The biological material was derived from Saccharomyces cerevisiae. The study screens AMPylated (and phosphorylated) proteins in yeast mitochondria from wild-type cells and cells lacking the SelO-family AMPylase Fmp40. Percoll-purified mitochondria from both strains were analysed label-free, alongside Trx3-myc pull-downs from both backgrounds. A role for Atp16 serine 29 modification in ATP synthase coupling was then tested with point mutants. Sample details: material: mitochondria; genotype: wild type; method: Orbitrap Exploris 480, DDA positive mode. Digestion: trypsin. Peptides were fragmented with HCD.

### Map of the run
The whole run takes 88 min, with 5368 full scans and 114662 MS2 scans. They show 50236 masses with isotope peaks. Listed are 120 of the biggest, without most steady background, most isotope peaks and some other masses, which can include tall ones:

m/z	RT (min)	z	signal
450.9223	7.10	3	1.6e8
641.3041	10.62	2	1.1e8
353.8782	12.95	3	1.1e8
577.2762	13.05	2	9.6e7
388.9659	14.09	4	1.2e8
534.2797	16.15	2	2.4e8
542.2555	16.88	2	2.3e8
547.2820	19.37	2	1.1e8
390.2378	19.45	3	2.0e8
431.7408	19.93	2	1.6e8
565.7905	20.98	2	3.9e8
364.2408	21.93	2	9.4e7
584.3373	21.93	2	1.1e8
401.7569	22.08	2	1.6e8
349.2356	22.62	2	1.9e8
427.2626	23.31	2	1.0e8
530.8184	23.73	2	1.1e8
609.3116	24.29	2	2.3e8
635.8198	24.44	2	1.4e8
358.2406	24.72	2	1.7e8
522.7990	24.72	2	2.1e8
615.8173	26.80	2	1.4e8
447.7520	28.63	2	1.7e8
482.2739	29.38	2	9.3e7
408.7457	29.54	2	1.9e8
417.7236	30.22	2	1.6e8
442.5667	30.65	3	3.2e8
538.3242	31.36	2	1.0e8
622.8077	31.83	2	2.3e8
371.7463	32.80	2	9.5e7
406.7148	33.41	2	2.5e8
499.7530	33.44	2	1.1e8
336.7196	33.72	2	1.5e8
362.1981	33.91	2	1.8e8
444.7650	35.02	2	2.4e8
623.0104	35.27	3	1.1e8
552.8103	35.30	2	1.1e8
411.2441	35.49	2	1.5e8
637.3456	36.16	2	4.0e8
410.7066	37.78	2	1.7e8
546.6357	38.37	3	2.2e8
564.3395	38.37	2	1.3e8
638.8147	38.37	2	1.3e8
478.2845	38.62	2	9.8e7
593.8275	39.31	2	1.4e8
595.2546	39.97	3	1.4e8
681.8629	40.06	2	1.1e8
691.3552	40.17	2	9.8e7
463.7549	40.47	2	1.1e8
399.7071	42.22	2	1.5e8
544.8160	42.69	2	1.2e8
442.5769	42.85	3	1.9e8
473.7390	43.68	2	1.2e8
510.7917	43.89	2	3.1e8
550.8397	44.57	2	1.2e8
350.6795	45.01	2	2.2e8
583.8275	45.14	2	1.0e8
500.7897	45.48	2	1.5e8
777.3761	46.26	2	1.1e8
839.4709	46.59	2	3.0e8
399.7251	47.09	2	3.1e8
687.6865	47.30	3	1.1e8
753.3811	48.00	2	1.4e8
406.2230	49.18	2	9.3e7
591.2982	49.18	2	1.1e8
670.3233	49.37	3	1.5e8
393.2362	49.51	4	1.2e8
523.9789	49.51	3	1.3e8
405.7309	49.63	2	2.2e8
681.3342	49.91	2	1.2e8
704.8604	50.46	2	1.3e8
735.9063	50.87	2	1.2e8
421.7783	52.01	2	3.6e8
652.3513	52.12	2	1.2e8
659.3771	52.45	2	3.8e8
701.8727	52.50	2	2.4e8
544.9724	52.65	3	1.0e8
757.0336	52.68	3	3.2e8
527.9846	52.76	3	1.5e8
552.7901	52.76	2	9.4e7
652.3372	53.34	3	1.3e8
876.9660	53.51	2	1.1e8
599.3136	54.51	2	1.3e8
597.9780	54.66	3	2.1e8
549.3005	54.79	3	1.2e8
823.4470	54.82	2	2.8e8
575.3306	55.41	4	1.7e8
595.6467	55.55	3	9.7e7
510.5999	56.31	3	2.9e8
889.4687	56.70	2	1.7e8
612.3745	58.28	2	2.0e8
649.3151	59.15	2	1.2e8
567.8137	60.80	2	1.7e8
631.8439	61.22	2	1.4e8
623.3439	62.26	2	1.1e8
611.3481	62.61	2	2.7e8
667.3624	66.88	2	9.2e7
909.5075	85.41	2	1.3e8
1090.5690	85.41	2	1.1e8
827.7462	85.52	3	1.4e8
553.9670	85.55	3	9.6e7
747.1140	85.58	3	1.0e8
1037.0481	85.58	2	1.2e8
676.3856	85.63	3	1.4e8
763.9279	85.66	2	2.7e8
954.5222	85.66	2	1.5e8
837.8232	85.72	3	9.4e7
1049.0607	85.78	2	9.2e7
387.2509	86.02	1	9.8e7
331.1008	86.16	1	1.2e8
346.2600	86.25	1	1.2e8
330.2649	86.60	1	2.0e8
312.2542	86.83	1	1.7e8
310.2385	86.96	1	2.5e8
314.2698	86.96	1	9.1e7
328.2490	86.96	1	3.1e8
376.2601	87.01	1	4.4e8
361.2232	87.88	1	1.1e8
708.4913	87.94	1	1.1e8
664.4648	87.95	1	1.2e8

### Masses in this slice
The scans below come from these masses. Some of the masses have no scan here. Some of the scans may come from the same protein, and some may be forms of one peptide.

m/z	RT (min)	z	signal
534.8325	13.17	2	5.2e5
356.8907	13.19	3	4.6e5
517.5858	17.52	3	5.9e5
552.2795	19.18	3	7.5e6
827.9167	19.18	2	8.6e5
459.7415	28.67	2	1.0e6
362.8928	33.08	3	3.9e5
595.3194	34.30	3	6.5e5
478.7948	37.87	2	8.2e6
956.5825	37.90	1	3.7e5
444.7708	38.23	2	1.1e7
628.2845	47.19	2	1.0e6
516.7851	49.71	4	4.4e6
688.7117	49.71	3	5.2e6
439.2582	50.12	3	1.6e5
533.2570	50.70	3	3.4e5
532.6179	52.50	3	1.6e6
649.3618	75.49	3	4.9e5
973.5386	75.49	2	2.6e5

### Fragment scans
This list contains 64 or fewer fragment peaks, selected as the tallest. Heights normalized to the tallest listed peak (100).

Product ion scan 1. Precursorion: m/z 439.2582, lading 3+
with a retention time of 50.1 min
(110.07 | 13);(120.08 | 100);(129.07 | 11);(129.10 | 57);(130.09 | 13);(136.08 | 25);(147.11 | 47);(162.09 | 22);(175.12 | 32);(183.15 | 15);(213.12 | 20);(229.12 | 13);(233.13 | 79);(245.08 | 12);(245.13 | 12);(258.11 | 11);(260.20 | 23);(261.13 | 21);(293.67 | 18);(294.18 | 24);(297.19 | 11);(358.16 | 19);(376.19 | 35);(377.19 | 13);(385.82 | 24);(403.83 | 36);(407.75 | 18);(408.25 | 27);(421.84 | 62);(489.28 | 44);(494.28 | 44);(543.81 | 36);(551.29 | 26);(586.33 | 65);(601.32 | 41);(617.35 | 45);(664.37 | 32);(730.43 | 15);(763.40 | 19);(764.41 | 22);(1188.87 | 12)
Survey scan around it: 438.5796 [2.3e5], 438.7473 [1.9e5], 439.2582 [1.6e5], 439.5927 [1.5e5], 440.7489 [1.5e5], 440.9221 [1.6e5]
Annotation: y1 +R = 175.12, y3 +SN = 376.19, y4 +L = 489.28, y5 +P = 586.33, y5++ = 293.67, b2 +FP = 245.13, b5 +KPF = 617.35, b6 +L = 730.43, imm(F) = 120.08
Likeliest peptide: FPKPFLPLSNR
How sure: 99%
Other candidates: none found
From: ABC1 family protein YPL109C, mitochondrial (YPL109C, Q02981)

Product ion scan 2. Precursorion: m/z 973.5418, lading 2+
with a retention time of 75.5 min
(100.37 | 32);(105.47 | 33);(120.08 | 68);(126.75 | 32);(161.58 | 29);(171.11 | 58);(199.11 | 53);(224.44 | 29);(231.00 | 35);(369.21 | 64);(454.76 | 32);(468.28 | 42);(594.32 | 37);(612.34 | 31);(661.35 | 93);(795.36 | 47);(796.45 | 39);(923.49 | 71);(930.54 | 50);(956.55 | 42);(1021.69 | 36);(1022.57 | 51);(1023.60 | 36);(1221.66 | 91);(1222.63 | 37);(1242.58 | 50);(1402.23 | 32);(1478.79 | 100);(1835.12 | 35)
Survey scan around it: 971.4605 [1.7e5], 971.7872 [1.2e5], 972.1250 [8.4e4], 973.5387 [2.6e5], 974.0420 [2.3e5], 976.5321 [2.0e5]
Annotation: y6 = 661.35, y8 +YV = 923.49, y9 +V = 1022.57, y11 +AQ = 1221.66, y14 +GSI = 1478.79, b2 +TP = 199.11, b4 +IG = 369.21, b5 +V = 468.28, b7 +GS = 612.34, b9 +IA = 796.45, b7-H2O = 594.32, a2 = 171.11
Likeliest peptide: TPIGVGSIAQVYVGELSQK
How sure: 99%
Other candidates: none found
From: ABC1 family protein YPL109C, mitochondrial (YPL109C, Q02981)

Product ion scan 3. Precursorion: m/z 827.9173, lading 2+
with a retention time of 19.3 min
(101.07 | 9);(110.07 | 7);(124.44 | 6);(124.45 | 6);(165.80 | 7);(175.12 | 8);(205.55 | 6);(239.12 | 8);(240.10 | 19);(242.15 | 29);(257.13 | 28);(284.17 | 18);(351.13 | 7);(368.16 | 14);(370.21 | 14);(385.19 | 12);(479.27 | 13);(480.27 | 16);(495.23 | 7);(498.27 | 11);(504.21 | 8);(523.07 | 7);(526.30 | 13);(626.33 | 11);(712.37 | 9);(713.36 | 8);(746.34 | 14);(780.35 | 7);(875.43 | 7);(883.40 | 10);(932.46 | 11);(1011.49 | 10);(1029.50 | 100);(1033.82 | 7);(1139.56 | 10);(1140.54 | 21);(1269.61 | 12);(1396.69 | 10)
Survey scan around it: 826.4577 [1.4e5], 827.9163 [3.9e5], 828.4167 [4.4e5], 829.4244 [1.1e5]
Annotation: y2 +HK = 284.17, y4 +LE = 526.30, y6 +AD = 712.37, y7 +Y = 875.43, y8 +G = 932.46, y9 +P = 1029.50, b2 +IQ = 242.15, b3 +Q = 370.21, b4 +Q = 498.27, b5 +Q = 626.33, y9-H2O = 1011.49, y10-H2O = 1139.56, y10-NH3 = 1140.54, b13-NH3++ = 746.34, QQ internal = 257.13, QQQ internal = 385.19, PGYAD internal = 504.21, imm(Q) = 101.07, imm(H) = 110.07
Likeliest peptide: IQQQQPGYADLEHK
How sure: 99%
Other candidates: none found
From: Cytochrome b-c1 complex subunit 6, mitochondrial (QCR6, P00127)

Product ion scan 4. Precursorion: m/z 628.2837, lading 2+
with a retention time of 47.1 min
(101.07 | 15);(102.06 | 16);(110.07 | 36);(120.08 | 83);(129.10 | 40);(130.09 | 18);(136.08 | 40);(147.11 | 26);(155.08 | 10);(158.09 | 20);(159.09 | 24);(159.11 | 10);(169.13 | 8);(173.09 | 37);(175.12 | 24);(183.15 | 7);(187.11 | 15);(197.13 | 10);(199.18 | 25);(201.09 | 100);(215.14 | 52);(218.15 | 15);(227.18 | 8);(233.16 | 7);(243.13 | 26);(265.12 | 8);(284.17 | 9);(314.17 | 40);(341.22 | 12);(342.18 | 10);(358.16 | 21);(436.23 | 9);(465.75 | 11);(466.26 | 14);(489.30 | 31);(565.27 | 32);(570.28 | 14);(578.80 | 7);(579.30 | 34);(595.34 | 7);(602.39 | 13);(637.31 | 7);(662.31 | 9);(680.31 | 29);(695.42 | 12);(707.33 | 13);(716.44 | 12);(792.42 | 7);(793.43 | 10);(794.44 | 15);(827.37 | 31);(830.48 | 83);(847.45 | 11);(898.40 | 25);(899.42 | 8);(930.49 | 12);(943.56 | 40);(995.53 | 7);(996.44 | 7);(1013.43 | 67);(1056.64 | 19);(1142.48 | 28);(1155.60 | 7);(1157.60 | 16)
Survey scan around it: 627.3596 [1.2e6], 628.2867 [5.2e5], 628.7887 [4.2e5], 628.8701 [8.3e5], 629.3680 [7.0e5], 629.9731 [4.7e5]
Annotation: y1 +R = 175.12, y3 +FN = 436.23, y4 +E = 565.27, y5 +D = 680.31, y6 +F = 827.37, y7 +A = 898.40, y8 +D = 1013.43, y9 +E = 1142.48, b2 +IE = 243.13, b3 +D = 358.16, y1-NH3 = 158.09, a2 = 215.14, imm(E) = 102.06, imm(F) = 120.08
Likeliest peptide: IEDAFDEFNR
How sure: 99%
Other candidates: none found
From: ABC1 family protein YPL109C, mitochondrial (YPL109C, Q02981)

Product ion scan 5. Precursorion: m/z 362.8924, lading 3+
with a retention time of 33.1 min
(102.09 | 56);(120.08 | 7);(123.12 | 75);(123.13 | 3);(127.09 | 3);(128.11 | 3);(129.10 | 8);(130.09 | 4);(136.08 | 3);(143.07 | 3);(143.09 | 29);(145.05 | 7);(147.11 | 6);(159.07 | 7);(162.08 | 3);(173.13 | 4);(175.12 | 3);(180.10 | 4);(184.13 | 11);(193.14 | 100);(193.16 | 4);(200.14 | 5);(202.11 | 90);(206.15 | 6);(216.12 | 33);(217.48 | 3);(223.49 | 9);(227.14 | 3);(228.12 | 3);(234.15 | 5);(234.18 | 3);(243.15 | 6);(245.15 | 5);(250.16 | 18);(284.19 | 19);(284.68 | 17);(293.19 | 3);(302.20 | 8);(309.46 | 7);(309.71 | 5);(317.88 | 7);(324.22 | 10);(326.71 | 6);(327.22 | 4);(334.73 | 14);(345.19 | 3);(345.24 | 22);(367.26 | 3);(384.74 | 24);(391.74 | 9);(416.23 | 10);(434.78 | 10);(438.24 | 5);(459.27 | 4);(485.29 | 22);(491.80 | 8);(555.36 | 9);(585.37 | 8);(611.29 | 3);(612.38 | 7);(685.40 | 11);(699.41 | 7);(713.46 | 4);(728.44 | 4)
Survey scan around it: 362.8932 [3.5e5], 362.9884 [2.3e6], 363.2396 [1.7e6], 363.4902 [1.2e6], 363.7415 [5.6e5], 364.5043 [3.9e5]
Annotation: no assignments
Likeliest peptide: unknown

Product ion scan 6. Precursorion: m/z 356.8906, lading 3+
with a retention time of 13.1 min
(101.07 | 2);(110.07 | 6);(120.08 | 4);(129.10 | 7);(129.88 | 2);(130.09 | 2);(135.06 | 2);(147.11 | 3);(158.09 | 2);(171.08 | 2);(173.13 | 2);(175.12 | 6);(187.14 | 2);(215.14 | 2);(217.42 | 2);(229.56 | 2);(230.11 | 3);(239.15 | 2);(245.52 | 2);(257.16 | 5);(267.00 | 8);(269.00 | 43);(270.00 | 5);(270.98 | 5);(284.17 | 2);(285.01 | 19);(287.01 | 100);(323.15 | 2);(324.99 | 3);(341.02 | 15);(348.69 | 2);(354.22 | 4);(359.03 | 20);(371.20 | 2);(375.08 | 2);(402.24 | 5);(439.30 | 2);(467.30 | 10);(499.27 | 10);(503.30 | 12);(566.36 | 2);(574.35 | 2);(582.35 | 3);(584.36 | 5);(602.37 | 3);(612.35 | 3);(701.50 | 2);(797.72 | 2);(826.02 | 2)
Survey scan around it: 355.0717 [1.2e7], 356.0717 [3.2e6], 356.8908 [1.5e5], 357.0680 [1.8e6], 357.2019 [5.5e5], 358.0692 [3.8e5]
Annotation: y1 +R = 175.12, y3 +QV = 402.24, y4 +T = 503.30, y5 +V = 602.37, b3 +KGA = 257.16, b4 +P = 354.22, b5 +L = 467.30, b6 +V = 566.36, y1-NH3 = 158.09, y5-H2O = 584.36, b3-H2O = 239.15, b3-H2O++ = 120.08, a5 = 439.30, imm(Q) = 101.07
Likeliest peptide: KGAPLVTQVR
How sure: 99%
Other candidates: none found
From: Large ribosomal subunit protein bL33m (MRPL39, P36533)

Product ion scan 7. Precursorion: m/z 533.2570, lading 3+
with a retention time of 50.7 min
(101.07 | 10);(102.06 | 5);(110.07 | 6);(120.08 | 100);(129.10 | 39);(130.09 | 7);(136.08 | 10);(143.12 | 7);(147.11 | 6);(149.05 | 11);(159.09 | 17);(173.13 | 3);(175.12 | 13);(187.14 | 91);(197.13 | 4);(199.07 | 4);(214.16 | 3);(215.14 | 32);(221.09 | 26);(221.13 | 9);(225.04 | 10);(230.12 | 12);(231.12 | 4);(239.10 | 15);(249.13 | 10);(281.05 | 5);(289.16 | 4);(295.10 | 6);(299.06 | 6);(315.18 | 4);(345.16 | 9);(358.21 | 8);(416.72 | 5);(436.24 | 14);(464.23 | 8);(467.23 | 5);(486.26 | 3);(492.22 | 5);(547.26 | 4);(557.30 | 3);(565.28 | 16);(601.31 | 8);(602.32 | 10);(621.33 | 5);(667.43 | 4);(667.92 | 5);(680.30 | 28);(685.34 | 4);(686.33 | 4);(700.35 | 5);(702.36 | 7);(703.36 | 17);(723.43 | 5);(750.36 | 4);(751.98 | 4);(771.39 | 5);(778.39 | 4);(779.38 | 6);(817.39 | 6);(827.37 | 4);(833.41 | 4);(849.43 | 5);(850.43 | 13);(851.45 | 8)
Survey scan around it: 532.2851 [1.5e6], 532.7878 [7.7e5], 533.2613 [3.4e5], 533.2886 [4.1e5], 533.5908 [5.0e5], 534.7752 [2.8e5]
Compared with scan 4, this peptide measures about 342.20 Da heavier. Shared peaks include that scan's y1, y3, y4, y5 and y6.
Annotation: y1 +R = 175.12, y2 +N = 289.16, y3 +F = 436.24, y4 +E = 565.28, y5 +D = 680.30, y6 +F = 827.37, b7 = 771.39, y4-H2O = 547.26, DKIE internal = 486.26, imm(E) = 102.06, imm(F) = 120.08
Likeliest peptide: VDKIEDAFDEFNR
How sure: 99%
Other candidates: none found
From: ABC1 family protein YPL109C, mitochondrial (YPL109C, Q02981)

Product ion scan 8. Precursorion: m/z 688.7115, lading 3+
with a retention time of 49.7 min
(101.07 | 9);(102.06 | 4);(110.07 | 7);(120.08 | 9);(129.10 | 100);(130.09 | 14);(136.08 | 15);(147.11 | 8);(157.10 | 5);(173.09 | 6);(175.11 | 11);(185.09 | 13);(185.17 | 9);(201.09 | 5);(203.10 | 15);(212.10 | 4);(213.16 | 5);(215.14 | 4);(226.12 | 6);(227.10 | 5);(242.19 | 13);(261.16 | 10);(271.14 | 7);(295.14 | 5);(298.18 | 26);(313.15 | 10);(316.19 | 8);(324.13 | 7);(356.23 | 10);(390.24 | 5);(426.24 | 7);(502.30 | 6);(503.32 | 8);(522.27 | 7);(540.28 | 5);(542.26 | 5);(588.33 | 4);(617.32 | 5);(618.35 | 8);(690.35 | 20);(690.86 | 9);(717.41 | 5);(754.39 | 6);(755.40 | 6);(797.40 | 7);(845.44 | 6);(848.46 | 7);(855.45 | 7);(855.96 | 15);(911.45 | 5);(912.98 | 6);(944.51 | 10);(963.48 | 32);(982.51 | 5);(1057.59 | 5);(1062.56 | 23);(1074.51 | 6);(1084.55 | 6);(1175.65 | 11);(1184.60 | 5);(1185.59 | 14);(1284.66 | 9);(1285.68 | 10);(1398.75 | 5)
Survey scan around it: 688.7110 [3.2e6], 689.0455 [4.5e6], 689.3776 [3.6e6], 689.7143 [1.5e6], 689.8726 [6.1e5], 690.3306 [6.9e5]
Annotation: y1 +K = 147.11, y2 +N = 261.16, y4 +IQ = 502.30, y5 +D = 617.32, y6 +H = 754.39, y8 +LD = 982.51, y10 +TT = 1184.60, b2 +IK = 242.19, b3 +N = 356.23, y1-H2O = 129.10, y1-NH3 = 130.09, imm(Q) = 101.07, imm(H) = 110.07
Likeliest peptide: IKNPSQIVTTLDHDIQNK
How sure: 99%
Other candidates: none found
From: Homoaconitase, mitochondrial (LYS4, P49367)

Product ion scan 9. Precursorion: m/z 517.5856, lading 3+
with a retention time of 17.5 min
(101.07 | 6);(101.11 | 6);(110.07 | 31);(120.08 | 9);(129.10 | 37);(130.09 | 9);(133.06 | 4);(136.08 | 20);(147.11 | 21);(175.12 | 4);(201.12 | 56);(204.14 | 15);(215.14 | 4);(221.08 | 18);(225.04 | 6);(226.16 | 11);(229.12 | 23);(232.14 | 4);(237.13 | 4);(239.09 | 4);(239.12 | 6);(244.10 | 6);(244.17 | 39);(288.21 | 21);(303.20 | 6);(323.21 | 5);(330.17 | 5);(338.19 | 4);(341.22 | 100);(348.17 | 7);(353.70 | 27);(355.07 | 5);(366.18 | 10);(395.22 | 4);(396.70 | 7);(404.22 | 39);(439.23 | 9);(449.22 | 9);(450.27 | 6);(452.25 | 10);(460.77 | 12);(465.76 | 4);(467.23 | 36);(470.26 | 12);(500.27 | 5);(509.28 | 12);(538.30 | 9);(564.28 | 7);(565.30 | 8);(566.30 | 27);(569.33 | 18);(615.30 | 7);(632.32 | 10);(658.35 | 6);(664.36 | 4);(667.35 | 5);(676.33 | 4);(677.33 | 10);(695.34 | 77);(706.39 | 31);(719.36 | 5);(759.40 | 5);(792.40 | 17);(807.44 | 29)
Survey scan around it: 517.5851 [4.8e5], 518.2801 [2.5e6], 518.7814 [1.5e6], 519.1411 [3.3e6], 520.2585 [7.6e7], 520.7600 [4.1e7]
Annotation: y1 +K = 147.11, y2 +G = 204.14, y3 +V = 303.20, y4 +F = 450.27, y5 +D = 565.30, b4 = 500.27, b5 +D = 615.30, y1-H2O = 129.10, y1-NH3 = 130.09, y6-NH3 = 676.33, a1 = 101.11, imm(Q) = 101.07, imm(F) = 120.08
Likeliest peptide: KIEEDQDQDFVGK
How sure: 90%
Other candidates: none found
From: ABC1 family protein YPL109C, mitochondrial (YPL109C, Q02981)
Another precursor seems to contribute: DLTHVEPPK/2 at m/z 518.28, with b2 = 229.12, y2 = 244.17, b3 = 330.17, y3 = 341.22, b4 = 467.23, y4 = 470.26, b5 = 566.30, y5 = 569.33, b6 = 695.34, y6 = 706.39, b7 = 792.40, y7 = 807.44

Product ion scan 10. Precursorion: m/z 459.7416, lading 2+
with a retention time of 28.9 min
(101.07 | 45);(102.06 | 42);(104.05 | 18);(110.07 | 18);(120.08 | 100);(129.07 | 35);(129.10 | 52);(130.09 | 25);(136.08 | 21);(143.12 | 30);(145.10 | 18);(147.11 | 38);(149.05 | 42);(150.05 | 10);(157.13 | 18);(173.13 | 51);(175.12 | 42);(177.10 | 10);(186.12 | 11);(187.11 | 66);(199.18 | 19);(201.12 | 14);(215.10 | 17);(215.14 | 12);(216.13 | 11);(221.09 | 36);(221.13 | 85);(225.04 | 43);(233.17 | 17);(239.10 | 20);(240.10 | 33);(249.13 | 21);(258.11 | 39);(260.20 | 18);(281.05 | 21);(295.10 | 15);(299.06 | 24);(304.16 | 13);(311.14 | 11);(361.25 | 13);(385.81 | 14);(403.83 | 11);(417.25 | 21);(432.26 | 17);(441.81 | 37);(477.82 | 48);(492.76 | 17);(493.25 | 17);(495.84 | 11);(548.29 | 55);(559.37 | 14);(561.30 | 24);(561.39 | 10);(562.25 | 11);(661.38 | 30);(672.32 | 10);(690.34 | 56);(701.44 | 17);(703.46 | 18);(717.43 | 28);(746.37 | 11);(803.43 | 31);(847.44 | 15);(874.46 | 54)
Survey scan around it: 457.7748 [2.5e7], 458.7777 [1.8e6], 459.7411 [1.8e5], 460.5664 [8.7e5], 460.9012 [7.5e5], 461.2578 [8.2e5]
Annotation: y1 +R = 175.12, y2 +E = 304.16, y3 +I = 417.25, y4 +M = 548.29, y5 +L = 661.38, y7 +GE = 847.44, b2 +AG = 129.07, b3 +E = 258.11, b3-H2O = 240.10, a2 = 101.07, imm(E) = 102.06, imm(M) = 104.05
Likeliest peptide: AGELMIER
How sure: 99%
Other candidates: none found
From: ABC1 family protein YPL109C, mitochondrial (YPL109C, Q02981)

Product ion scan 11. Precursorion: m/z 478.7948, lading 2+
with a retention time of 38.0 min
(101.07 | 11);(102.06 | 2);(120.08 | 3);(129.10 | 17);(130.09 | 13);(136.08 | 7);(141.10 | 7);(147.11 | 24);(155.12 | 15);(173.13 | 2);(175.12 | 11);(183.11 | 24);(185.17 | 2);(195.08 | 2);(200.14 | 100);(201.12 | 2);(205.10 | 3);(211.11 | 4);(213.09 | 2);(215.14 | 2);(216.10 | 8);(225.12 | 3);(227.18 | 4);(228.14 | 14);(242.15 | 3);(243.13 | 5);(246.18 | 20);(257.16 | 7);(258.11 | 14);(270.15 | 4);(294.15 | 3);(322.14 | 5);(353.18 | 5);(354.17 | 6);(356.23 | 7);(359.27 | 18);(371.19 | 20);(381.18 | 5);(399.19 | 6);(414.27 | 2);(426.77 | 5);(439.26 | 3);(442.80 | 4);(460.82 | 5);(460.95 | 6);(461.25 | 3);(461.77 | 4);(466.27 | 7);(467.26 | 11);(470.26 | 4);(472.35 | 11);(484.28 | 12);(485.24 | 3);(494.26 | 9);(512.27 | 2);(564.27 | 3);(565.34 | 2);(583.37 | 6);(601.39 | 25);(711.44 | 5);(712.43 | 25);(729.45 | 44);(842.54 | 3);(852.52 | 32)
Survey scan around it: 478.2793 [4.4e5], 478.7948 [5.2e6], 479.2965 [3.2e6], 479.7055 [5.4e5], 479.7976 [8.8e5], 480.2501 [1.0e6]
Annotation: y1 +K = 147.11, y2 +V = 246.18, y3 +I = 359.27, y4 +I = 472.35, y5 +E = 601.39, y6 +Q = 729.45, y7 +L = 842.54, b2 +NL = 228.14, b4 +QE = 485.24, y1-H2O = 129.10, y1-NH3 = 130.09, y6-H2O = 711.44, y6-NH3 = 712.43, y6-H2O++ = 356.23, b2-NH3 = 211.11, a2 = 200.14, EI-CO internal = 215.14, EI-H2O internal = 225.12, II internal = 227.18, LQ internal = 242.15, EI internal = 243.13, QE internal = 258.11, LQE internal = 371.19, LQEI internal = 484.28, imm(Q) = 101.07, imm(E) = 102.06
Likeliest peptide: NLQEIIVK
How sure: 99%
Other candidates: none found
From: Homoaconitase, mitochondrial (LYS4, P49367)

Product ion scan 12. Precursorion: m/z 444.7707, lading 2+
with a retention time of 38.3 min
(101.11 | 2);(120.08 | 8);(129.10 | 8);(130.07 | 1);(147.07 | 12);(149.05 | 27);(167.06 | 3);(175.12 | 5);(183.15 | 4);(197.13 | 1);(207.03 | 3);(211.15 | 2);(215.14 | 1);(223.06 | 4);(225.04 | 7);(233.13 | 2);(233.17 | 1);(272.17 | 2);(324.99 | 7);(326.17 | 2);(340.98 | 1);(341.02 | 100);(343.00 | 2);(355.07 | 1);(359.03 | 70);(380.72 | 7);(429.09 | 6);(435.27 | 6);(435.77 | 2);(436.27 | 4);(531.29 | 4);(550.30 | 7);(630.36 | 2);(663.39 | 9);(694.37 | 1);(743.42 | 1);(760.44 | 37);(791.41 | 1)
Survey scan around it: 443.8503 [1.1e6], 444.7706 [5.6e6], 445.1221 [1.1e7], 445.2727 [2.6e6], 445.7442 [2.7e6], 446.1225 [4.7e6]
Annotation: y1 +R = 175.12, y3 +FL = 435.27, y4 +D = 550.30, y5 +L = 663.39, y6 +P = 760.44, y6++ = 380.72, a1 = 101.11, prec-H2O++ = 435.77, PLD internal = 326.17, imm(F) = 120.08
Likeliest peptide: KPLDFLR
How sure: 99%
Other candidates: none found
From: Large ribosomal subunit protein bL33m (MRPL39, P36533)

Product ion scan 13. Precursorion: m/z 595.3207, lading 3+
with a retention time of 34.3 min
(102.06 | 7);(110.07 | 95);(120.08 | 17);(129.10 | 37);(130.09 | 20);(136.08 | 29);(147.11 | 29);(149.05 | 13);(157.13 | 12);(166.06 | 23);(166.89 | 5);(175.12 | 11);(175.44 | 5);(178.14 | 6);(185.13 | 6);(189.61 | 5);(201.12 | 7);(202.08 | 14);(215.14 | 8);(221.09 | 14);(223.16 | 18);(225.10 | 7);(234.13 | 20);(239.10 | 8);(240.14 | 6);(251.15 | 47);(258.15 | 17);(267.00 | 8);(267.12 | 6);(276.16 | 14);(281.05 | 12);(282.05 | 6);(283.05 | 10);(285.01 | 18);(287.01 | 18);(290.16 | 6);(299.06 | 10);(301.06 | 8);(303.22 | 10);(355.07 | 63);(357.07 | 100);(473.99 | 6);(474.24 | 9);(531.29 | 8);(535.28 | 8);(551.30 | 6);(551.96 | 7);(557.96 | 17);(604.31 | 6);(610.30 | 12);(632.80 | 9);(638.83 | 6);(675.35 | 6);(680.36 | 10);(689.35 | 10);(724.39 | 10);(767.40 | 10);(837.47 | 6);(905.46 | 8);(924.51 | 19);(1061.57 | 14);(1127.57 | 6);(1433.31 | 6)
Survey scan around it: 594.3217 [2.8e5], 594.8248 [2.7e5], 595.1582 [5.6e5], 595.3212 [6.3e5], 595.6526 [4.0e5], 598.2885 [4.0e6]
Annotation: y1 +K = 147.11, y2 +E = 276.16, y6 = 724.39, y7 +L = 837.47, y8 +S = 924.51, y9 +H = 1061.57, y9++ = 531.29, y14++ = 767.40, b2 +LH = 251.15, b5 +SNV = 551.30, b9++ = 474.24, y1-H2O = 129.10, y1-NH3 = 130.09, y2-H2O = 258.15, b12-H2O++ = 638.83, b13-H2O++ = 689.35, a2 = 223.16, imm(E) = 102.06, imm(H) = 110.07, imm(F) = 120.08
Likeliest peptide: LHSNVTAHSLSFTLEK
How sure: 99%
Other candidates: none found
From: ABC1 family protein YPL109C, mitochondrial (YPL109C, Q02981)

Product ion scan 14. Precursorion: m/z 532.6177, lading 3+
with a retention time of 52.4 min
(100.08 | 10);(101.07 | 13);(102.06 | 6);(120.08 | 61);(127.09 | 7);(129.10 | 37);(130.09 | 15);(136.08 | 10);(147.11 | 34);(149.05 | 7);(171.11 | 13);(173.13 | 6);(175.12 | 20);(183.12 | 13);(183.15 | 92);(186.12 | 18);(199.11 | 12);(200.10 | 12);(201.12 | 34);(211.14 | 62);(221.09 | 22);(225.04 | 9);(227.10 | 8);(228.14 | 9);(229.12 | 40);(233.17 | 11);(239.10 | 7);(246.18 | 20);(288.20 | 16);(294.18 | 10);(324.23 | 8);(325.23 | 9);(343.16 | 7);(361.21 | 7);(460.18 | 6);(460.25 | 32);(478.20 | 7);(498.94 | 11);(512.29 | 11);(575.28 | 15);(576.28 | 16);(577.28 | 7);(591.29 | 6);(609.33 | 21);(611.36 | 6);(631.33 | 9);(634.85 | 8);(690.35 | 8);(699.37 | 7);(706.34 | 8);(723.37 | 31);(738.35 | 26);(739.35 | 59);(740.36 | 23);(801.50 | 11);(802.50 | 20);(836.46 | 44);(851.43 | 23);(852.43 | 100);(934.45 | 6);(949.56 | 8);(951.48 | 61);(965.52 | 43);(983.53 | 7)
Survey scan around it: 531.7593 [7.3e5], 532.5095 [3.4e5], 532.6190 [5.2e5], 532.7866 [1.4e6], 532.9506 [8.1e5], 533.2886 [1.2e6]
Annotation: y1 +K = 147.11, y2 +F = 294.18, y4 +FA = 512.29, y5 +V = 611.36, y8 +DKE = 983.53, y11++ +TAI = 634.85, y12++ +E = 699.37, y13+++ +P = 498.94, b2 +TP = 199.11, y1-H2O = 129.10, y1-NH3 = 130.09, y6-NH3 = 723.37, y8-H2O = 965.52, a2 = 171.11, imm(E) = 102.06, imm(F) = 120.08
Likeliest peptide: TPETAIDKEVFAFK
How sure: 99%
Other candidates: none found
From: ABC1 family protein YPL109C, mitochondrial (YPL109C, Q02981)
Another precursor seems to contribute: IDLNFTDVK/2 at m/z 532.79, with b2 = 229.12, y2 = 246.18, y3 = 361.21, y5 = 609.33, y7 = 836.46, y8 = 951.48

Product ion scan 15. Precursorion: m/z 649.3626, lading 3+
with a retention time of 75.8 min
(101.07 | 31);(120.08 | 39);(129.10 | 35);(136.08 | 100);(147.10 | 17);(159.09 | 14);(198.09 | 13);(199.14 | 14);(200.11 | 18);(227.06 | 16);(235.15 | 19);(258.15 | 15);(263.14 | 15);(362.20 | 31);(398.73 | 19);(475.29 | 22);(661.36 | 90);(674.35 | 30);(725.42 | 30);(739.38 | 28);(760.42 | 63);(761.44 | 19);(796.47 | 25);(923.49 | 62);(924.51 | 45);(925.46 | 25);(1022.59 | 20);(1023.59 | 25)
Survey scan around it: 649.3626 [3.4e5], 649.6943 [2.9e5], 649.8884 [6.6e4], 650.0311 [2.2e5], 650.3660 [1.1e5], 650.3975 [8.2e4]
Annotation: y3 +SQK = 362.20, y4 +L = 475.29, y6 +GE = 661.36, y7 +V = 760.42, y8 +Y = 923.49, b8 = 725.42, b9 +A = 796.47, b10 +Q = 924.51, b11 +V = 1023.59, y1-H2O = 129.10, AQ internal = 200.11, VY-CO internal = 235.15, VY internal = 263.14, imm(Q) = 101.07, imm(Y) = 136.08
Likeliest peptide: TPIGVGSIAQVYVGELSQK
How sure: 90%
Other candidates: none found
From: ABC1 family protein YPL109C, mitochondrial (YPL109C, Q02981)

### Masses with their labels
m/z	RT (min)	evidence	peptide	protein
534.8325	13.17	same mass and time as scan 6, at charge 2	KGAPLVTQVR	MRPL39
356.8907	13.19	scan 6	KGAPLVTQVR	MRPL39
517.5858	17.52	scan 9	KIEEDQDQDFVGK	YPL109C
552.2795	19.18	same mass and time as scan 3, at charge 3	IQQQQPGYADLEHK	QCR6
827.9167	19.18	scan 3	IQQQQPGYADLEHK	QCR6
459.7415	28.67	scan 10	AGELMIER	YPL109C
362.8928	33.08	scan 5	not assigned	-
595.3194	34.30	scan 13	LHSNVTAHSLSFTLEK	YPL109C
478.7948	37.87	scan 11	NLQEIIVK	LYS4
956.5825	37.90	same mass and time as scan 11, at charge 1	NLQEIIVK	LYS4
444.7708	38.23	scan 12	KPLDFLR	MRPL39
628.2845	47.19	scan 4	IEDAFDEFNR	YPL109C
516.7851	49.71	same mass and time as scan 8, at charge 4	IKNPSQIVTTLDHDIQNK	LYS4
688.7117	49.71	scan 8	IKNPSQIVTTLDHDIQNK	LYS4
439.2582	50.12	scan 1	FPKPFLPLSNR	YPL109C
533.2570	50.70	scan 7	VDKIEDAFDEFNR	YPL109C
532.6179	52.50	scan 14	TPETAIDKEVFAFK	YPL109C
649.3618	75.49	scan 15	TPIGVGSIAQVYVGELSQK	YPL109C
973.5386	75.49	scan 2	TPIGVGSIAQVYVGELSQK	YPL109C

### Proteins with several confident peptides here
- Scans 1, 2, 4, 7, 9, 10, 13, 14 and 15: 8 peptides of ABC1 family protein YPL109C, mitochondrial (YPL109C, Q02981). These scans cover residues 201-216, 223-254, 349-359, 449-461, 507-514 and 517-530 of its 657 residues.
- Scans 6 and 12: 2 peptides of Large ribosomal subunit protein bL33m (MRPL39, P36533). These scans cover residues 29-38 and 61-67 of its 70 residues.
- Scans 8 and 11: 2 peptides of Homoaconitase, mitochondrial (LYS4, P49367). These scans cover residues 75-92 and 675-682 of its 693 residues.